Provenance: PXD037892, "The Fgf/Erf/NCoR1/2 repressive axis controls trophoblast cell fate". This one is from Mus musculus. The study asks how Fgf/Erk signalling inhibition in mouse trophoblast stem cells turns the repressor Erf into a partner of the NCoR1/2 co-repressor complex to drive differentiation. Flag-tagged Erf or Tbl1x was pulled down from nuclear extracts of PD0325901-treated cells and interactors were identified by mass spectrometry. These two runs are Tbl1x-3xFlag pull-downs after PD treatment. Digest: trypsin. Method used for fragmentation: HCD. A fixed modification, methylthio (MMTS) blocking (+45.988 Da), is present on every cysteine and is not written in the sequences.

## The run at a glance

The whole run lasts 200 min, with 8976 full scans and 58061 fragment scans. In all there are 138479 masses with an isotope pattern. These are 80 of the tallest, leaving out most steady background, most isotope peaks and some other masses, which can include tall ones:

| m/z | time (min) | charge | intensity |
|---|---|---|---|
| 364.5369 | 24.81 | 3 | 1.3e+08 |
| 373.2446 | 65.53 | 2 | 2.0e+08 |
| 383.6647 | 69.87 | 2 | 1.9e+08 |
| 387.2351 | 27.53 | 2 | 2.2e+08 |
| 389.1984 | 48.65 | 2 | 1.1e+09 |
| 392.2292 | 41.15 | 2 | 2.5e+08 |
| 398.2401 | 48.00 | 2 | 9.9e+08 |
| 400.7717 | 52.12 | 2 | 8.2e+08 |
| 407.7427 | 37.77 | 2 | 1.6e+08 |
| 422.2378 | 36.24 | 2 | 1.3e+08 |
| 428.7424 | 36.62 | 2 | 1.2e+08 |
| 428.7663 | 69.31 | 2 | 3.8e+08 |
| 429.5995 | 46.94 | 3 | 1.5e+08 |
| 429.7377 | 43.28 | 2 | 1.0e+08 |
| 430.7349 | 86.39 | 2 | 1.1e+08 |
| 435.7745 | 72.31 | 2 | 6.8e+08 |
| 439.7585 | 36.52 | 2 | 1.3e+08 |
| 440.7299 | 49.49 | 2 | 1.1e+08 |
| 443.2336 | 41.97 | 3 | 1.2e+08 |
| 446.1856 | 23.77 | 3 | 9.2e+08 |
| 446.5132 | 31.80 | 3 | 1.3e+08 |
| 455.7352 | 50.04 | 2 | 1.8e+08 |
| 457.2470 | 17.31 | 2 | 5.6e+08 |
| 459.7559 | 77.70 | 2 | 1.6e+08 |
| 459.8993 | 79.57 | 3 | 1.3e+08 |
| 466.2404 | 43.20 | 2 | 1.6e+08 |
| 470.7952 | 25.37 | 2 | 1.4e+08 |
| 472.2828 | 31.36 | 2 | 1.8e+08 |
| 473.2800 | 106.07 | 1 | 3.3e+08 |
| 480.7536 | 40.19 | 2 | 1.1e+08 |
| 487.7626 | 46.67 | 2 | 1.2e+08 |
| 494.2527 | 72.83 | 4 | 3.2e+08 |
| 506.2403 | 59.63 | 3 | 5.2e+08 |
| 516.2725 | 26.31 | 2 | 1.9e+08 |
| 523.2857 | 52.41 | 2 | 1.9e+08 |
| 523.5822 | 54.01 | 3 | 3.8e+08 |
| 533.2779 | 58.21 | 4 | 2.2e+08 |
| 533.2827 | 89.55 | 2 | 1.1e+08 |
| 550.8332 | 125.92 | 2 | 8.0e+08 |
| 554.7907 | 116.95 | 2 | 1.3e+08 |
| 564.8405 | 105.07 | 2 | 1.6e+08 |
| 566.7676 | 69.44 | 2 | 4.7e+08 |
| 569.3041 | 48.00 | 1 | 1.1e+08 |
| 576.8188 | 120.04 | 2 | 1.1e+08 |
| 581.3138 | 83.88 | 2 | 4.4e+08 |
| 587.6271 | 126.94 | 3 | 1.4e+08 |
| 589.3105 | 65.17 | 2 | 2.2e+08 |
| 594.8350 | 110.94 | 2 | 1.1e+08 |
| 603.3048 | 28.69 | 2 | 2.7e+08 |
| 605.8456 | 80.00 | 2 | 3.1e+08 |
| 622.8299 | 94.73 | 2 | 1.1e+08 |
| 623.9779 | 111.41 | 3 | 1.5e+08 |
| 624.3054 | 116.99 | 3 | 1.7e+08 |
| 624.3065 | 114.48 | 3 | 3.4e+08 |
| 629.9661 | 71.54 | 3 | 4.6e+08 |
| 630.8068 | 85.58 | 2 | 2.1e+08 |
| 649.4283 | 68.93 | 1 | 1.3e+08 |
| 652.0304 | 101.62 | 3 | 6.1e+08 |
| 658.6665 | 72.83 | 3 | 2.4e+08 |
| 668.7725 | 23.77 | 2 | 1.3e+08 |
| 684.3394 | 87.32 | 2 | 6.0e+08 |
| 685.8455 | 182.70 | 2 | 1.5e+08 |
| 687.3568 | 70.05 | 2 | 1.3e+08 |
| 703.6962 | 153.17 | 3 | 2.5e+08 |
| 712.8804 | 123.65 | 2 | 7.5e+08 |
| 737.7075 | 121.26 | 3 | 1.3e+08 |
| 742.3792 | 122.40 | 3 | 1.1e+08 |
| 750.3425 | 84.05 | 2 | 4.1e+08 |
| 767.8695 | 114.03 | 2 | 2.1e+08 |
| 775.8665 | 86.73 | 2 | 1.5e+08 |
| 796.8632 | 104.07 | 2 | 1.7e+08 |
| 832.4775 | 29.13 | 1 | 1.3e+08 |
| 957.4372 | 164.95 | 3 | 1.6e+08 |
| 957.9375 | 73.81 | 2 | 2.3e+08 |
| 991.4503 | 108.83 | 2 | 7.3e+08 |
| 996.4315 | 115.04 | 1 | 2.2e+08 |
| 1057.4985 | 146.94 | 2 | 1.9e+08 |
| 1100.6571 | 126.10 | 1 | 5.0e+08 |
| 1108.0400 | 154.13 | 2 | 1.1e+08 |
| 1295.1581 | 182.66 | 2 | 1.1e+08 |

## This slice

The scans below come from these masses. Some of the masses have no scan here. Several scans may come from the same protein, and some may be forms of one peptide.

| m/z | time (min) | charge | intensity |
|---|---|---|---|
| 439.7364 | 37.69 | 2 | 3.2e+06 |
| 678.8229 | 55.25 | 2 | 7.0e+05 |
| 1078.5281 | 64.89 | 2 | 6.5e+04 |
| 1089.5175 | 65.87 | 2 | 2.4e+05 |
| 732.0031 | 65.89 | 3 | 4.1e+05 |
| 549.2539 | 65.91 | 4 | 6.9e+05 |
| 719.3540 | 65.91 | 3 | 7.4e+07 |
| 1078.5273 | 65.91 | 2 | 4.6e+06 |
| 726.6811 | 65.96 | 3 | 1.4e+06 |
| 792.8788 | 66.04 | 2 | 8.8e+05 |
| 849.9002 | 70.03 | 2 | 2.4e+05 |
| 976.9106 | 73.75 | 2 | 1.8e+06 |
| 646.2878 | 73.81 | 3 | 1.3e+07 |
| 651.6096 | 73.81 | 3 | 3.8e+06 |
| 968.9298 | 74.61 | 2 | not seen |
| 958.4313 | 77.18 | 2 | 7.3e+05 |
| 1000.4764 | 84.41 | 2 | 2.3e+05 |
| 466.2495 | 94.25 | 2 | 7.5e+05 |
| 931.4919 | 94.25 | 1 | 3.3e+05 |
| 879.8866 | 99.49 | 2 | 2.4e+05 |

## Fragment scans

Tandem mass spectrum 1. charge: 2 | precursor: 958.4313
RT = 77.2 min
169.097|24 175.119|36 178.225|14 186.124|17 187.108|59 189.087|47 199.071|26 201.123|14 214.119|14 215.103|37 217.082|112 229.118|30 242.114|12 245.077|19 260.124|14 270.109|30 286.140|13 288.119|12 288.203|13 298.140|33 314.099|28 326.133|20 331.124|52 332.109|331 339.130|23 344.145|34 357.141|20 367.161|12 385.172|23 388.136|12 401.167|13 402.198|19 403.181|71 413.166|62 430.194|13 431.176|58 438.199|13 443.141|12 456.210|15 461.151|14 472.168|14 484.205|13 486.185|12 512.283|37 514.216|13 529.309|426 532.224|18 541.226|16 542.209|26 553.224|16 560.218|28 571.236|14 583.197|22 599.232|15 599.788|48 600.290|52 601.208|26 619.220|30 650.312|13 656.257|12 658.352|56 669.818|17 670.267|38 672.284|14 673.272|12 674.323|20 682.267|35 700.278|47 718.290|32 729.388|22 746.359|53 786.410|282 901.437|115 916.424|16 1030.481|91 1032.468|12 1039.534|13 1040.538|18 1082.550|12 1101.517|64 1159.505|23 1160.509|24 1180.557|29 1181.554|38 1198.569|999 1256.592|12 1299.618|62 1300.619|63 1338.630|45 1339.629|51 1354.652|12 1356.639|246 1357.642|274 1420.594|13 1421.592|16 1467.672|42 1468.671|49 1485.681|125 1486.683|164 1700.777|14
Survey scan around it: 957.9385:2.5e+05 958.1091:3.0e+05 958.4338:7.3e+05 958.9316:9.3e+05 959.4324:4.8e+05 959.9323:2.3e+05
Best hit: SEN(deam)VEGTPAEDGAEPGSLR, probability 98%
Identified fragments: 169.097 = int(PA), 175.119 = y1, 187.108 = int(N(deam)V-CO), 189.087 = a2, 199.071 = b2-H2O, 201.123 = int(SL), 215.103 = int(N(deam)V), 217.082 = b2, 229.118 = int(VE), 242.114 = int(PGS), 245.077 = int(EN(deam)), 270.109 = int(EGT-H2O), 286.140 = int(VEG), 288.119 = int(EGT), 288.203 = y2, 298.140 = int(PAE), 314.099 = b3-H2O, 326.133 = int(EN(deam)V-H2O), 332.109 = b3, 344.145 = int(EN(deam)V), 385.172 = int(EGTP), 401.167 = int(N(deam)VEG), 403.181 = a4, 413.166 = b4-H2O, 431.176 = b4, 512.283 = y5-NH3, 529.309 = y5, 532.224 = a5, 541.226 = int(PAEDGA), 542.209 = b5-H2O, 560.218 = b5, 599.232 = b6-H2O, 599.788 = y12++, 600.290 = y12++ 13C, 650.312 = y13++, 658.352 = y6, 669.818 = y14-H2O++, 700.278 = b7-H2O, 718.290 = b7, 729.388 = y7, 786.410 = y8, 901.437 = y9, 1030.481 = y10, 1101.517 = y11, 1180.557 = y12-H2O, 1181.554 = y12-NH3, 1198.569 = y12, 1299.618 = y13, 1300.619 = y13 13C, 1338.630 = y14-H2O, 1339.629 = y14-H2O 13C, 1356.639 = y14, 1357.642 = y14 13C, 1467.672 = y15-H2O, 1468.671 = y15-H2O 13C, 1485.681 = y15, 1486.683 = y15 13C

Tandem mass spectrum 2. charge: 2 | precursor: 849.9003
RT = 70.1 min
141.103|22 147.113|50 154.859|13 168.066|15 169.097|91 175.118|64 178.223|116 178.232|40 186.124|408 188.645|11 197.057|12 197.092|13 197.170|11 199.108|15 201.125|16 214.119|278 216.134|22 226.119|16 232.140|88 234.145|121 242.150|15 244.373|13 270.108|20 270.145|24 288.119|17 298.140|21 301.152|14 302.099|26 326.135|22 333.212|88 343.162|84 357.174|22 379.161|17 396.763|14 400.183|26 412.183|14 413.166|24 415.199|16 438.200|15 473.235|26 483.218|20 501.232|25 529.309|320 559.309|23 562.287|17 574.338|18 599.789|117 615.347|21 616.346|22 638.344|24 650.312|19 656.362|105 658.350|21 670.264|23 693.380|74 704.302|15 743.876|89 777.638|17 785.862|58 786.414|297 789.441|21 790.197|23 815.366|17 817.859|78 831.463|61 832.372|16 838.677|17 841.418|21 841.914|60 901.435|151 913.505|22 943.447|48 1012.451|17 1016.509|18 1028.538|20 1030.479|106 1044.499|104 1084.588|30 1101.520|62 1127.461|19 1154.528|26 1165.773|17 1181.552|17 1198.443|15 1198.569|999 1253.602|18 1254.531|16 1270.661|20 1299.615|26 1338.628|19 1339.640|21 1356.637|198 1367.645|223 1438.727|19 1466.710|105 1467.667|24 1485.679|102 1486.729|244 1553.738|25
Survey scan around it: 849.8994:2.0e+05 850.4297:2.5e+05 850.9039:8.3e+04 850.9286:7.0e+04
Relative to scan 1, this peptide measures about 217.06 Da lighter. Recurring here: that scan's y10, y11, y12, y12++, y13, y13++, y14 and y15. Moved by the same mass: scan 1's b4 to 214.119 (b2 here), b5 to 343.162 (b3 here), b7 to 501.232 (b5 here).
Best hit: NVEGTPAEDGAEPGSLR, probability 99%
Identified fragments: 141.103 = int(PA-CO), 169.097 = int(PA), 175.118 = y1, 186.124 = a2, 197.092 = b2-NH3, 199.108 = int(TP), 201.125 = int(SL), 214.119 = b2, 270.108 = int(EGT-H2O), 270.145 = int(TPA), 288.119 = int(EGT), 298.140 = int(PAE), 302.099 = int(EDG), 326.135 = b3-NH3, 343.162 = b3, 400.183 = b4, 413.166 = int(PAED), 473.235 = a5, 483.218 = b5-H2O, 501.232 = b5, 529.309 = y5, 599.789 = y12++, 650.312 = y13++, 658.350 = y6, 786.414 = y8, 901.435 = y9, 1030.479 = y10, 1101.520 = y11, 1181.552 = y12-NH3, 1198.569 = y12, 1299.615 = y13, 1338.628 = y14-H2O, 1339.640 = y14-H2O 13C, 1356.637 = y14, 1467.667 = y15-H2O, 1485.679 = y15

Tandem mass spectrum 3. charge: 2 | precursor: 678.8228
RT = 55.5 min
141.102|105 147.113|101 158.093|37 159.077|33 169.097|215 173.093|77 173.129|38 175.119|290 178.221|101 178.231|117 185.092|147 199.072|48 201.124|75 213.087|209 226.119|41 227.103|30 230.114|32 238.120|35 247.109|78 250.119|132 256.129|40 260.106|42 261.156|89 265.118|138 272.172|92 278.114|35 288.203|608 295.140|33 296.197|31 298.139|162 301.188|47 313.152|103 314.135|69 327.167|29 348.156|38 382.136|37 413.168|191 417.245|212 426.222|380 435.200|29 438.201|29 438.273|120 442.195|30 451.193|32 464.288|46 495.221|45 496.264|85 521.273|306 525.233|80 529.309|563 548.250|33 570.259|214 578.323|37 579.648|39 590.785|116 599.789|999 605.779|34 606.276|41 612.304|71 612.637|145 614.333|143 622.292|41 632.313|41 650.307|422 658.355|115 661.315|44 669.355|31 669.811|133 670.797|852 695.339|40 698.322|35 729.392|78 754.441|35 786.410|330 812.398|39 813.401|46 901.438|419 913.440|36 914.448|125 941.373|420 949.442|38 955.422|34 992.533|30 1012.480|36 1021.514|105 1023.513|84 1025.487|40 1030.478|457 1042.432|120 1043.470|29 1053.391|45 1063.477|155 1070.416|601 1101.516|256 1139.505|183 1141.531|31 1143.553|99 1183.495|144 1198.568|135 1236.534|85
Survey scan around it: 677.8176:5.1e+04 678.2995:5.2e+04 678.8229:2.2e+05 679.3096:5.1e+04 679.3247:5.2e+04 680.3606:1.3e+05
Against scan 2, this peptide measures about 342.15 Da lighter. Shared peaks include scan 2's y6, y8, y9, y10, y11, y12, y12++ and y13++. Moved by the same mass: scan 2's b5 to 159.077 (b2 here).
Best hit: GTPAEDGAEPGSLR, probability 99%
Identified fragments: 158.093 = y1-NH3, 159.077 = b2, 175.119 = y1, 238.120 = b3-H2O, 256.129 = b3, 288.203 = y2, 298.139 = int(PAE), 327.167 = b4, 413.168 = int(PAED), 438.201 = b5-H2O, 529.309 = y5, 590.785 = y12-H2O++, 599.789 = y12++, 650.307 = y13++, 658.355 = y6, 669.811 = precursor-H2O++, 729.392 = y7, 786.410 = y8, 901.438 = y9, 1030.478 = y10, 1101.516 = y11, 1198.568 = y12

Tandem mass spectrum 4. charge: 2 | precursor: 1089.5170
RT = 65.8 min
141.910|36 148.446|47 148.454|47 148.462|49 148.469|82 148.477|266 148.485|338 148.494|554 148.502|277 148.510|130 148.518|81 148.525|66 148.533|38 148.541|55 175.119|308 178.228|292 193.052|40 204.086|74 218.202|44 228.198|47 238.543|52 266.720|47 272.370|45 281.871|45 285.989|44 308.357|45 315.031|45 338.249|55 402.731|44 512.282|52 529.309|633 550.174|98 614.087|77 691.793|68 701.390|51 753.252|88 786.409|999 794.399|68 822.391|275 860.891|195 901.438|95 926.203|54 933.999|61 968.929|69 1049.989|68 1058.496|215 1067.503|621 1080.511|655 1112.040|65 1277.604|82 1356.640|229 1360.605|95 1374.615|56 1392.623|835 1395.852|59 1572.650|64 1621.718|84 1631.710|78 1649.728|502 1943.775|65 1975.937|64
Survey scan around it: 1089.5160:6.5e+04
Best hit: IKSENVEGTPAEDGAEPGSLR with a sodium ion in place of a proton (+21.982 Da) (unlocalised), probability 40%
Identified fragments: 175.119 = y1, 512.282 = y5-NH3, 529.309 = y5, 786.409 = y8, 794.399 = a7, 822.391 = b7, 901.438 = y9, 968.929 = y19++, 1080.511 = precursor-H2O++, 1277.604 = b12, 1356.640 = y14, 1374.615 = b13-H2O, 1392.623 = b13, 1631.710 = b16-H2O, 1649.728 = b16

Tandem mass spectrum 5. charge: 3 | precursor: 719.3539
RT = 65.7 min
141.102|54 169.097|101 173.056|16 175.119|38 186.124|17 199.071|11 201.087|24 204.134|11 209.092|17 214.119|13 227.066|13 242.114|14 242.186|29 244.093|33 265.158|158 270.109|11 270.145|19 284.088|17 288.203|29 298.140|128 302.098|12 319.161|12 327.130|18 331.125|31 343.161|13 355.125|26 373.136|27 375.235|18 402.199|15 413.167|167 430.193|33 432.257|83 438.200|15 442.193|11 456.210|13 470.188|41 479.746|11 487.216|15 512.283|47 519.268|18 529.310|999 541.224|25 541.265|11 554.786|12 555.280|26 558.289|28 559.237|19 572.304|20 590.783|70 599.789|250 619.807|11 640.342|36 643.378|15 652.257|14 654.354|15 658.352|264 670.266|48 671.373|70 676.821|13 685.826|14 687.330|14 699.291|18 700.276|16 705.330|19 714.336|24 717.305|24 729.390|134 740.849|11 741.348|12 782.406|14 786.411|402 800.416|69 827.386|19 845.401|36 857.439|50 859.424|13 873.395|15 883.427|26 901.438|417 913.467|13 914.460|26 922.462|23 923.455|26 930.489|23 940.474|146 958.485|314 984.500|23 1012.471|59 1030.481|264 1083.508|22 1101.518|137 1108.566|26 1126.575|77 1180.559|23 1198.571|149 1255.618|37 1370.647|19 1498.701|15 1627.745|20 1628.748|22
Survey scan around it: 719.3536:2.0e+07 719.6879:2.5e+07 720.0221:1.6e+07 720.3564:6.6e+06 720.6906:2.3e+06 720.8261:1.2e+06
Against scan 2, this peptide measures about 457.25 Da heavier. The peaks in common include that scan's y5, y6, y8, y9, y10, y11, y12 and y12++. Moved by the same mass: that scan's b2 to 671.373 (b6 here), b3 to 800.416 (b7 here), b4 to 857.439 (b8 here), b5 to 958.485 (b9 here).
Best hit: IKSENVEGTPAEDGAEPGSLR, probability 99%
Identified fragments: 141.102 = int(PA-CO), 169.097 = int(PA), 173.056 = int(DG), 175.119 = y1, 186.124 = int(NV-CO), 201.087 = int(AE), 214.119 = int(NV), 242.114 = int(PGS), 242.186 = b2, 244.093 = int(EN), 265.158 = y5++, 270.145 = int(TPA), 284.088 = int(EDG-H2O), 288.203 = y2, 298.140 = int(PAE), 302.098 = int(EDG), 331.125 = int(SEN), 343.161 = int(ENV), 373.136 = int(AEDG), 375.235 = y3, 413.167 = int(PAED), 430.193 = int(SENV), 432.257 = y4, 470.188 = int(PAEDG), 479.746 = b9++, 512.283 = y5-NH3, 519.268 = b10-H2O++, 529.310 = y5, 541.224 = int(PAEDGA), 554.786 = b11-H2O++, 555.280 = b5-NH3, 572.304 = b5, 590.783 = y12-H2O++, 599.789 = y12++, 640.342 = y6-H2O, 643.378 = a6, 658.352 = y6, 671.373 = b6, 676.821 = b13-H2O++, 685.826 = b13++, 705.330 = b14-H2O++, 714.336 = b14++, 729.390 = y7, 740.849 = b15-H2O++, 741.348 = b15-NH3++, 782.406 = b7-H2O, 786.411 = y8, 800.416 = b7, 857.439 = b8, 883.427 = y9-H2O, 901.438 = y9, 930.489 = a9, 940.474 = b9-H2O, 958.485 = b9, 1012.471 = y10-H2O, 1030.481 = y10, 1083.508 = y11-H2O, 1101.518 = y11, 1108.566 = b11-H2O, 1126.575 = b11, 1180.559 = y12-H2O, 1198.571 = y12, 1255.618 = b12, 1370.647 = b13, 1498.701 = b15, 1627.745 = b16, 1628.748 = b16 13C

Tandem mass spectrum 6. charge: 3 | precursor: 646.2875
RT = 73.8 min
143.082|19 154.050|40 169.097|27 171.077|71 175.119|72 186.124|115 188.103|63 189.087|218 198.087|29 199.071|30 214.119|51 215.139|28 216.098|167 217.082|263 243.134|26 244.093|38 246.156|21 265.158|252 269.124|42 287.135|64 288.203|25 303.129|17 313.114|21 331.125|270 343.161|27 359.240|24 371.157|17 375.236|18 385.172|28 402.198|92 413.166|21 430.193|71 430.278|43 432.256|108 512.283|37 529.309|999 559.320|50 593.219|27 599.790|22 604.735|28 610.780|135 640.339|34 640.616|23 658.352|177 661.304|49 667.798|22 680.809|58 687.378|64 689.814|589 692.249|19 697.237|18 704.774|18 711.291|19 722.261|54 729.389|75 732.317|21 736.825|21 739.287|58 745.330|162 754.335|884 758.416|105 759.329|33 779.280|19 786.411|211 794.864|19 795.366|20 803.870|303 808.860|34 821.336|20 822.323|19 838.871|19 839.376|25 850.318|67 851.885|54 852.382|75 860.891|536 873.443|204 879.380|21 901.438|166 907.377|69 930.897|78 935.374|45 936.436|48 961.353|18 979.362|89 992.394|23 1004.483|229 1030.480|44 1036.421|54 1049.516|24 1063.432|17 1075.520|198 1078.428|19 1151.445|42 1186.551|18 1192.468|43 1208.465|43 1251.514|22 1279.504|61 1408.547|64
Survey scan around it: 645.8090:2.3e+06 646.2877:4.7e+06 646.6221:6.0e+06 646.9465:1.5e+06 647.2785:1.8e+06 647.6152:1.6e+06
Best hit: unknown

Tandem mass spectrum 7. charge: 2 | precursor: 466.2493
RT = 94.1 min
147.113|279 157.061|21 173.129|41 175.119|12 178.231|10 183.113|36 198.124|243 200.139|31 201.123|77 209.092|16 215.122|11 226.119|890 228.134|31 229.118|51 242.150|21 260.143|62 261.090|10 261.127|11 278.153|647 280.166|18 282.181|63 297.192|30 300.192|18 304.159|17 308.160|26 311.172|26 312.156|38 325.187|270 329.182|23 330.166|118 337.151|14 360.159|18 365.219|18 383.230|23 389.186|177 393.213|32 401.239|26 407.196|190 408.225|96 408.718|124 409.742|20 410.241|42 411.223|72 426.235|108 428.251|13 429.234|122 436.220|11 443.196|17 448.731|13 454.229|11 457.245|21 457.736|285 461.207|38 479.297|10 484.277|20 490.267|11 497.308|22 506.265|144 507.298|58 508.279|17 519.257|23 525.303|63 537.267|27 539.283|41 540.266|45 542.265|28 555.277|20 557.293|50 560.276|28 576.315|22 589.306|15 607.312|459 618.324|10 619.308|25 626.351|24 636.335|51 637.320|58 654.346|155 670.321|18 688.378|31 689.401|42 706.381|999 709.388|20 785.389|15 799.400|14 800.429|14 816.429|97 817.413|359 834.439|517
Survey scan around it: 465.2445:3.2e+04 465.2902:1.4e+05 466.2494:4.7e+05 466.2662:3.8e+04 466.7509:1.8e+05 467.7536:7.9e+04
Best hit: PQVTVEMK, probability 99%
Identified fragments: 147.113 = y1, 173.129 = int(VT-CO), 183.113 = int(VT-H2O), 198.124 = a2, 200.139 = int(QV-CO), 201.123 = int(VT), 209.092 = b2-NH3, 226.119 = b2, 228.134 = int(QV), 229.118 = int(VE), 260.143 = y2-H2O, 261.090 = int(EM), 261.127 = y2-NH3, 278.153 = y2, 282.181 = int(VTV-H2O), 297.192 = a3, 300.192 = int(VTV), 304.159 = y5++, 308.160 = b3-NH3, 311.172 = int(QVT-H2O), 312.156 = int(TVE-H2O), 325.187 = b3, 329.182 = int(QVT), 330.166 = int(TVE), 360.159 = int(VEM), 389.186 = y3-H2O, 407.196 = y3, 408.225 = b4-H2O, 408.718 = y7-H2O++, 426.235 = b4, 428.251 = int(QVTV), 429.234 = int(VTVE), 457.245 = precursor-H2O++, 457.736 = precursor-NH3++, 461.207 = int(TVEM), 497.308 = a5, 506.265 = y4, 507.298 = b5-H2O, 508.279 = b5-NH3, 525.303 = b5, 589.306 = y5-H2O, 607.312 = y5, 626.351 = a6, 636.335 = b6-H2O, 637.320 = b6-NH3, 654.346 = b6, 706.381 = y6, 785.389 = b7, 816.429 = y7-H2O, 817.413 = y7-NH3, 834.439 = y7

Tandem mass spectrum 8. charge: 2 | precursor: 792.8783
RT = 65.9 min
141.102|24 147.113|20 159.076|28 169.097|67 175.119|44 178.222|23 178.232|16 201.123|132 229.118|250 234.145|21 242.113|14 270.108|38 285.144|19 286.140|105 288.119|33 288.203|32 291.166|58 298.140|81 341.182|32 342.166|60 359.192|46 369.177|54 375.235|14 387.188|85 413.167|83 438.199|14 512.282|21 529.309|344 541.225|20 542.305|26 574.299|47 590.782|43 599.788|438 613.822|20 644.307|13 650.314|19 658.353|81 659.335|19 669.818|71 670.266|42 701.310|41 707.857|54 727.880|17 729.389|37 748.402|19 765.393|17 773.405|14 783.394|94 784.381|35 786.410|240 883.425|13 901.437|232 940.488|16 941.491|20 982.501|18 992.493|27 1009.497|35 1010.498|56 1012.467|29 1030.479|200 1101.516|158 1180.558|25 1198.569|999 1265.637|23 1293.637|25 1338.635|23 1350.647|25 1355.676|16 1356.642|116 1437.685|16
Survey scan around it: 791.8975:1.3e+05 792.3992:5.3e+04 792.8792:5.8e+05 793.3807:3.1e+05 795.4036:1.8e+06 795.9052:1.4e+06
Compared with scan 2, the neutral mass is about 114.04 Da lighter. Recurring here: scan 2's y8, y9, y10, y11, y12, y12++, y13++ and y14. Moved by the same mass: that scan's b3 to 229.118 (b2 here), b4 to 286.140 (b3 here), b5 to 387.188 (b4 here).
Best hit: VEGTPAEDGAEPGSLR, probability 99%
Identified fragments: 141.102 = int(PA-CO), 159.076 = int(GT), 169.097 = int(PA), 175.119 = y1, 201.123 = a2, 229.118 = b2, 242.113 = int(PGS), 270.108 = int(EGT-H2O), 286.140 = b3, 288.119 = int(EGT), 288.203 = y2, 298.140 = int(PAE), 359.192 = a4, 369.177 = b4-H2O, 375.235 = y3, 387.188 = b4, 413.167 = int(PAED), 512.282 = y5-NH3, 529.309 = y5, 541.225 = int(PAEDGA), 590.782 = y12-H2O++, 599.788 = y12++, 650.314 = y13++, 658.353 = y6, 669.818 = y14-H2O++, 729.389 = y7, 786.410 = y8, 883.425 = y9-H2O, 901.437 = y9, 1012.467 = y10-H2O, 1030.479 = y10, 1101.516 = y11, 1180.558 = y12-H2O, 1198.569 = y12, 1338.635 = y14-H2O, 1356.642 = y14

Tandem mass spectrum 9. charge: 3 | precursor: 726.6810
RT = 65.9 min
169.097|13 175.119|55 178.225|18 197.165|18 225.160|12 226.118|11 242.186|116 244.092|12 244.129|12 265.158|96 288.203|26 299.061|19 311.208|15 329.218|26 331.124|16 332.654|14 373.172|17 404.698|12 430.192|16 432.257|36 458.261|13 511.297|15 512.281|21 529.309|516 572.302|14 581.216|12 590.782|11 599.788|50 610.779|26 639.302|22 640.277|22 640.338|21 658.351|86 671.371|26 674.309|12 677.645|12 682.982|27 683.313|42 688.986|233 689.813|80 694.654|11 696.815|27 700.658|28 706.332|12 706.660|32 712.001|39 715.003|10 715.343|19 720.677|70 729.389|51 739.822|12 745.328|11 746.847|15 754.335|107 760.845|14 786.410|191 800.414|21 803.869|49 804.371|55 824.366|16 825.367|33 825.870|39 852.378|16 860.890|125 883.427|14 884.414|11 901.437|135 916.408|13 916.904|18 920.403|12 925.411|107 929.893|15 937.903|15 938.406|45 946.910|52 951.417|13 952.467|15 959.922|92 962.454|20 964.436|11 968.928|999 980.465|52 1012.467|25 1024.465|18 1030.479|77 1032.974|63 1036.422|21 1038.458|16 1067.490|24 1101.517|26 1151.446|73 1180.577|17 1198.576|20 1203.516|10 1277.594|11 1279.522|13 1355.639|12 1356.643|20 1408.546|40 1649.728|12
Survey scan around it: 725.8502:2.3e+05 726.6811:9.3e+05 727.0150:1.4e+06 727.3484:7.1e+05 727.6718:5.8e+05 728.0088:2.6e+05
Relative to scan 5, the neutral mass is about 21.98 Da heavier. Shared peaks include scan 5's y6, y7, y8, y9, y10, y11, y12 and y12++. Shifted by that mass, divided by the ion's charge: that scan's b9 to 980.465, b12 to 1277.594, b13++ to 696.815, b16 to 1649.728.
Best hit: IKSENVEGTPAEDGAEPGSLR with a sodium ion in place of a proton (+21.982 Da) (unlocalised), probability 90%
Identified fragments: 169.097 = int(PA), 175.119 = y1, 225.160 = b2-NH3, 242.186 = b2, 244.092 = int(EN), 265.158 = y5++, 288.203 = y2, 311.208 = b3-H2O, 329.218 = b3, 331.124 = int(SEN), 430.192 = int(SENV), 432.257 = y4, 458.261 = b4, 511.297 = y5-H2O, 512.281 = y5-NH3, 529.309 = y5, 572.302 = b5, 590.782 = y12-H2O++, 599.788 = y12++, 639.302 = b12++, 640.338 = y6-H2O, 658.351 = y6, 671.371 = b6, 688.986 = y20+++, 696.815 = b13++, 720.677 = precursor-H2O+++, 729.389 = y7, 745.328 = y15-H2O++, 754.335 = y15++, 760.845 = b15++, 786.410 = y8, 803.869 = y16++, 804.371 = y16++ 13C, 825.367 = b16++, 825.870 = b16++ 13C, 852.378 = y17-NH3++, 860.890 = y17++, 883.427 = y9-H2O, 884.414 = y9-NH3, 901.437 = y9, 916.408 = y18-H2O++, 916.904 = y18-NH3++, 925.411 = y18++, 952.467 = a9, 959.922 = y19-H2O++, 962.454 = b9-H2O, 968.928 = y19++, 980.465 = b9, 1012.467 = y10-H2O, 1024.465 = y20-NH3++, 1030.479 = y10, 1032.974 = y20++, 1101.517 = y11, 1198.576 = y12, 1277.594 = b12, 1356.643 = y14, 1649.728 = b16

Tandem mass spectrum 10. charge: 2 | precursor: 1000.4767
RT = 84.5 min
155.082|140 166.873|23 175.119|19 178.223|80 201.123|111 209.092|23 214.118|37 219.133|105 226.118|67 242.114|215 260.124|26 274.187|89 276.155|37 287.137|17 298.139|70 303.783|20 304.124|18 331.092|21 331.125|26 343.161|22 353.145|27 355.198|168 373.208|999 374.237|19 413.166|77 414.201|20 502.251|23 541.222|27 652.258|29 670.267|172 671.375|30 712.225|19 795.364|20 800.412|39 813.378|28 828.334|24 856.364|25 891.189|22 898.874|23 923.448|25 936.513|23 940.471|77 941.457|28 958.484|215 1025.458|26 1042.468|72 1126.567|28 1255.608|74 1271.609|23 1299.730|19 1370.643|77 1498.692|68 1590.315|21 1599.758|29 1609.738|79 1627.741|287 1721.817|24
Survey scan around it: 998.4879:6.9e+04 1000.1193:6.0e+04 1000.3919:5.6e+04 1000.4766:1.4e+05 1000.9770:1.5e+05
Compared with scan 5, the neutral mass is about 156.10 Da lighter. The peaks in common include scan 5's b6, b7, b9, b11, b12, b13, b15 and b16. Shifted by that mass: scan 5's y3 to 219.133 (y2 here), y4 to 276.155 (y3 here), y5 to 373.208 (y4 here), y6 to 502.251 (y5 here), y12 to 1042.468 (y11 here).
Best hit: IKSENVEGTPAEDGAEPGSL, probability 99%
Identified fragments: 155.082 = int(PG), 201.123 = y2-H2O, 214.118 = int(NV), 219.133 = y2, 242.114 = int(PGS), 276.155 = y3, 298.139 = int(PAE), 331.125 = int(SEN), 343.161 = int(ENV), 355.198 = y4-H2O, 373.208 = y4, 413.166 = int(PAED), 502.251 = y5, 541.222 = int(PAEDGA), 671.375 = b6, 800.412 = b7, 856.364 = y9-H2O, 940.471 = b9-H2O, 941.457 = b9-NH3, 958.484 = b9, 1042.468 = y11, 1126.567 = b11, 1255.608 = b12, 1370.643 = b13, 1498.692 = b15, 1609.738 = b16-H2O, 1627.741 = b16

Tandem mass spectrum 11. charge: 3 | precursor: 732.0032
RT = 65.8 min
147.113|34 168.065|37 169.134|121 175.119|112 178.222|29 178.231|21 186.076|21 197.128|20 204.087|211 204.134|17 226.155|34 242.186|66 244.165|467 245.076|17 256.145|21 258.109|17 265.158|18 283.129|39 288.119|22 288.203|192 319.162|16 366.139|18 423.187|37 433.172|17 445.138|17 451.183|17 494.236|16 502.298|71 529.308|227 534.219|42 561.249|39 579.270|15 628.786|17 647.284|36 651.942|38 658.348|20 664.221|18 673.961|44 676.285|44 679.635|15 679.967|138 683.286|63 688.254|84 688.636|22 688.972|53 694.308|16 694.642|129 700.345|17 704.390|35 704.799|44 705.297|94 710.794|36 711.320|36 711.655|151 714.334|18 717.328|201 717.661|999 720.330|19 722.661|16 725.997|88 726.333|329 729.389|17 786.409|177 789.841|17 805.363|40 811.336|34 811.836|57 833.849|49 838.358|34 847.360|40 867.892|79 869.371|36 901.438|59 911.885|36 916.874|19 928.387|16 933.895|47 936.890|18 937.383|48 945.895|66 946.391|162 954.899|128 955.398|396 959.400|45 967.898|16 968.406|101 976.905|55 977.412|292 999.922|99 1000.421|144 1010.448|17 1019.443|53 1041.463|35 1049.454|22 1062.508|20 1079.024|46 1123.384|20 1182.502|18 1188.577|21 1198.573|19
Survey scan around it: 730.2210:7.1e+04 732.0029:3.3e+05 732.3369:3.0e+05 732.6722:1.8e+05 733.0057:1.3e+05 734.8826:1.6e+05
Against scan 5, the neutral mass is about 37.95 Da heavier. Recurring here: that scan's y2, y5, y5++, y6, y7, y8, y9 and y12. Shifted by that mass, divided by the ion's charge: that scan's b7 to 838.358, b13++ to 704.799.
Best hit: IKSENVEGTPAEDGAEPGSLR with a calcium ion in place of two protons (+37.947 Da) (unlocalised), probability 90%
Identified fragments: 175.119 = y1, 242.186 = b2, 258.109 = int(GAE), 265.158 = y5++, 288.203 = y2, 529.308 = y5, 647.284 = b12++, 658.348 = y6, 694.308 = y20+++, 704.799 = b13++, 725.997 = precursor-H2O+++, 726.333 = precursor-NH3+++, 729.389 = y7, 786.409 = y8, 838.358 = b7, 901.438 = y9, 967.898 = y19-H2O++, 968.406 = y19-NH3++, 976.905 = y19++, 1010.448 = b20++, 1198.573 = y12

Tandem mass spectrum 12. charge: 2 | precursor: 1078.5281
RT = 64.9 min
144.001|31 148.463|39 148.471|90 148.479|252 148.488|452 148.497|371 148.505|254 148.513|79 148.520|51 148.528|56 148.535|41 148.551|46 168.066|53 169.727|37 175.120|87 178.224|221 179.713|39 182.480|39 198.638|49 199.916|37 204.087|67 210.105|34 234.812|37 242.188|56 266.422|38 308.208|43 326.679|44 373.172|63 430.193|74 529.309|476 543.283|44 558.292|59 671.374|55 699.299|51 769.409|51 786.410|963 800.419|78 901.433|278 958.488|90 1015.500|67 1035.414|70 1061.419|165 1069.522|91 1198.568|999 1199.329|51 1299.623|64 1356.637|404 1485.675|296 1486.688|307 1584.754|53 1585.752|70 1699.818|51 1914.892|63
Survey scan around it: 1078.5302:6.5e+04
The same neutral mass as scan 5, at another charge. The peaks in common include that scan's b6, b7, b9, y1, y5, y8, y9 and y12.
Best hit: IKSENVEGTPAEDGAEPGSLR, probability 99%
Identified fragments: 175.120 = y1, 242.188 = b2, 430.193 = int(SENV), 529.309 = y5, 671.374 = b6, 786.410 = y8, 800.419 = b7, 901.433 = y9, 958.488 = b9, 1069.522 = precursor-H2O++, 1198.568 = y12, 1299.623 = y13, 1356.637 = y14, 1485.675 = y15, 1486.688 = y15 13C, 1584.754 = y16, 1585.752 = y16 13C, 1914.892 = y19

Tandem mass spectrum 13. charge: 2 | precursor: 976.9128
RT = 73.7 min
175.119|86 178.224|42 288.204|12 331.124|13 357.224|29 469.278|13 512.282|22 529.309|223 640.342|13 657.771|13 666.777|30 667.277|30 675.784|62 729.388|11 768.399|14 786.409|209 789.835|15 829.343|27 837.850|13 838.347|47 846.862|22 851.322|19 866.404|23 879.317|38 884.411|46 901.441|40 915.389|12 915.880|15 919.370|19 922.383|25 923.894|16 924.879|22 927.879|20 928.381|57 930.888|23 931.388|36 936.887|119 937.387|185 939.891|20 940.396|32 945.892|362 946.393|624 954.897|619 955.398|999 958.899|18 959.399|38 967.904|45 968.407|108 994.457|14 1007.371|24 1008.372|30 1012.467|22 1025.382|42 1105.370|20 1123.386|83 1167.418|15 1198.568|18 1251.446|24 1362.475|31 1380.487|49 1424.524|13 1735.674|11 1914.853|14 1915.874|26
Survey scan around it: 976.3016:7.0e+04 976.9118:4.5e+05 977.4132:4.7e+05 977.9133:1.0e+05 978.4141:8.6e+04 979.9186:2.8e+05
Best hit: SENVEGTPAEDGAEPGSLR, carrying a calcium ion in place of two protons (+37.947 Da) at an undetermined site, probability 40%
Identified fragments: 175.119 = y1, 288.204 = y2, 331.124 = b3, 357.224 = y3-H2O, 512.282 = y5-NH3, 529.309 = y5, 640.342 = y6-H2O, 729.388 = y7, 768.399 = y8-H2O, 786.409 = y8, 884.411 = y9-NH3, 901.441 = y9, 924.879 = y18-NH3++, 967.904 = precursor-H2O++, 968.407 = precursor-NH3++, 1012.467 = y10-H2O, 1167.418 = b11, 1198.568 = y12, 1424.524 = b14

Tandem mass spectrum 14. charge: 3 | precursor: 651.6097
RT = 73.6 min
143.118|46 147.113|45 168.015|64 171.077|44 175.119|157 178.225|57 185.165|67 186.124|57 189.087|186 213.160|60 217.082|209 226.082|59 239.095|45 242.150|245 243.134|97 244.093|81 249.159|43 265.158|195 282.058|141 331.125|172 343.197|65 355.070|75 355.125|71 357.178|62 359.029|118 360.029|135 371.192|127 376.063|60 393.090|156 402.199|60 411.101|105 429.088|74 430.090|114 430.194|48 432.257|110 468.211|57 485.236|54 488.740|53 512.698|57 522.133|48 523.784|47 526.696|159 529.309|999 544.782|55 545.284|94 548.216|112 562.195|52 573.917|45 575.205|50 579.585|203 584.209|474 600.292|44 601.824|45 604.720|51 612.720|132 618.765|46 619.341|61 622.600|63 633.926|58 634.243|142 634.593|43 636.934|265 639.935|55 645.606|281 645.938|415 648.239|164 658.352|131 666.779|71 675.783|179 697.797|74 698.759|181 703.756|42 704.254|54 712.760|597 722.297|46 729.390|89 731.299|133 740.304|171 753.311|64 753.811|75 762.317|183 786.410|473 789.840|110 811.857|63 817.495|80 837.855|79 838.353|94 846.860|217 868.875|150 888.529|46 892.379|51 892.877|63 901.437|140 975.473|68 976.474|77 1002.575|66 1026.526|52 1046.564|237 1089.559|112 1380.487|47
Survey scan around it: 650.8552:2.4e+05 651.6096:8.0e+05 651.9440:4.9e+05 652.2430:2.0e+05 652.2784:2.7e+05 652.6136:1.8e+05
Best hit: unassigned

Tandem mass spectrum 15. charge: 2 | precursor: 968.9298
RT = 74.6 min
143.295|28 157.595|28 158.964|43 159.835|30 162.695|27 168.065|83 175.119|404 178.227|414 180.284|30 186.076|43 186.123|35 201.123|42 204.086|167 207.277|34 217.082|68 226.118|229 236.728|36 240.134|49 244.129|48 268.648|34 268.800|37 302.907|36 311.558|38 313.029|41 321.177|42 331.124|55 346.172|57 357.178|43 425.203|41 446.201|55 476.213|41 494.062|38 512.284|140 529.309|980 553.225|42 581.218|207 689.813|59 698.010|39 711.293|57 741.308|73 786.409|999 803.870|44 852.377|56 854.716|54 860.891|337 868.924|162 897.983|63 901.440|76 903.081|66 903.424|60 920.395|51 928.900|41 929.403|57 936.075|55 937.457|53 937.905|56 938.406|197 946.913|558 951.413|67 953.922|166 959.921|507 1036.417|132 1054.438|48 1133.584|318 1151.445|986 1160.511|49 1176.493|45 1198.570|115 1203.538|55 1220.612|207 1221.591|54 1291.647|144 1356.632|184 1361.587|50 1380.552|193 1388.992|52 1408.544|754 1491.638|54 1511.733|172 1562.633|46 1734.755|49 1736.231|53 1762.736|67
Relative to scan 9, this peptide measures about 241.18 Da lighter. Recurring here: scan 9's y1, y5, y8, y9, y12, y14, y16++ and y17++. Moved by the same mass: scan 9's b4 to 217.082 (b2 here), b5 to 331.124 (b3 here), b12 to 1036.417 (b10 here), b16 to 1408.544 (b14 here).
Best hit: SENVEGTPAEDGAEPGSLR with a sodium ion in place of a proton (+21.982 Da) (unlocalised), probability 90%
Identified fragments: 175.119 = y1, 201.123 = int(SL), 217.082 = b2, 331.124 = b3, 512.284 = y5-NH3, 529.309 = y5, 553.225 = a5, 581.218 = b5, 786.409 = y8, 803.870 = y16++, 852.377 = y17-NH3++, 860.891 = y17++, 901.440 = y9, 959.921 = precursor-H2O++, 1036.417 = b10, 1151.445 = b11, 1198.570 = y12, 1356.632 = y14, 1380.552 = a14, 1408.544 = b14, 1562.633 = b16, 1762.736 = b18

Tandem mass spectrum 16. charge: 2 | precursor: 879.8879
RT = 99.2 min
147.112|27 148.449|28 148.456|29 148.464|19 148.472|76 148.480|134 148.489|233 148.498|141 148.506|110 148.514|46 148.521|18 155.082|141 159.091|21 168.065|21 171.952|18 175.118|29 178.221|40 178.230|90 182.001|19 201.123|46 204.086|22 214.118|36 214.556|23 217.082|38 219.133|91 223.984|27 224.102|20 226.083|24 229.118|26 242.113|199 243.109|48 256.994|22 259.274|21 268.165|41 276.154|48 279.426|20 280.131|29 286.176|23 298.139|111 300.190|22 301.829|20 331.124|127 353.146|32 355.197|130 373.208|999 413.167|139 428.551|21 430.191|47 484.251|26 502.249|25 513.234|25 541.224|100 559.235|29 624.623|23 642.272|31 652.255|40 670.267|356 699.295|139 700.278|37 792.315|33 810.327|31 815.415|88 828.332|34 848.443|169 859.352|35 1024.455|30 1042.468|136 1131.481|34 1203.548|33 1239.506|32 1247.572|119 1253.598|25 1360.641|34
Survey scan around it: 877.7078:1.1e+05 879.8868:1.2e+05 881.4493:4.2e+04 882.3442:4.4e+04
Compared with scan 10, this peptide measures about 241.18 Da lighter. Shared peaks include scan 10's y2, y3, y4, y5 and y11. Moved by the same mass: scan 10's b6 to 430.191 (b4 here), b7 to 559.235 (b5 here).
Best hit: SENVEGTPAEDGAEPGSL, probability 99%
Identified fragments: 155.082 = int(PG), 201.123 = y2-H2O, 214.118 = int(NV), 217.082 = b2, 219.133 = y2, 224.102 = int(PGS-H2O), 229.118 = int(VE), 242.113 = int(PGS), 276.154 = y3, 298.139 = int(PAE), 331.124 = b3, 355.197 = y4-H2O, 373.208 = y4, 413.167 = b4-NH3, 430.191 = b4, 502.249 = y5, 541.224 = b5-H2O, 559.235 = b5, 699.295 = b7-H2O, 700.278 = b7-NH3, 1024.455 = y11-H2O, 1042.468 = y11, 1239.506 = b13-H2O

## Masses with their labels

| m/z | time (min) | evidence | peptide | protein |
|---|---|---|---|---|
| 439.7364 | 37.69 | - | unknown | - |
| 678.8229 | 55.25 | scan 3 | GTPAEDGAEPGSLR | Top2a |
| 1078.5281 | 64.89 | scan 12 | IKSENVEGTPAEDGAEPGSLR | Top2a |
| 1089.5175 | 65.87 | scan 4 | IKSENVEGTPAEDGAEPGSLR + a sodium ion in place of a proton (+21.982 Da) (site open) (only a guess) | Top2a, if the peptide is right |
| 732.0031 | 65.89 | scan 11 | IKSENVEGTPAEDGAEPGSLR and a calcium ion in place of two protons (+37.947 Da), position not fixed by the fragments | Top2a |
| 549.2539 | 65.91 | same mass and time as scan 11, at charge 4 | IKSENVEGTPAEDGAEPGSLR plus a calcium ion in place of two protons (+37.947 Da), site not determined | Top2a |
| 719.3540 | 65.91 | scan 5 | IKSENVEGTPAEDGAEPGSLR | Top2a |
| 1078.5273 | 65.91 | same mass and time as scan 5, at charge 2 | IKSENVEGTPAEDGAEPGSLR | Top2a |
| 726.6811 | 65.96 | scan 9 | IKSENVEGTPAEDGAEPGSLR + a sodium ion in place of a proton (+21.982 Da) (site open) | Top2a |
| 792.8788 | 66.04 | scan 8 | VEGTPAEDGAEPGSLR | Top2a |
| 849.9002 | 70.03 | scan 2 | NVEGTPAEDGAEPGSLR | Top2a |
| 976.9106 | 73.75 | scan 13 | SENVEGTPAEDGAEPGSLR and a calcium ion in place of two protons (+37.947 Da), position not fixed by the fragments (only a guess) | Top2a, if the peptide is right |
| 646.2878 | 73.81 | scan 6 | unknown | - |
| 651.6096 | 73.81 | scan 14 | unknown | - |
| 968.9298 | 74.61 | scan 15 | SENVEGTPAEDGAEPGSLR and a sodium ion in place of a proton (+21.982 Da), position not fixed by the fragments | Top2a |
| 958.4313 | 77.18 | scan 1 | SEN(deam)VEGTPAEDGAEPGSLR | Top2a |
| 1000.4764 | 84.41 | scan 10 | IKSENVEGTPAEDGAEPGSL | Top2a |
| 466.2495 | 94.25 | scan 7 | PQVTVEMK | Top2a |
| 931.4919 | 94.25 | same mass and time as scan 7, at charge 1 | PQVTVEMK | Top2a |
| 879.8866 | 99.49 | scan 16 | SENVEGTPAEDGAEPGSL | Top2a |

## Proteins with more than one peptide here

- Scans 1, 2, 3, 5, 7, 8, 9, 10, 11, 12, 15 and 16: 8 peptides of DNA topoisomerase 2-alpha (Top2a, Q01320). These scans cover residues 1219-1226 and 1237-1257 of its 1528 residues. Scans 4 and 13 may belong here too.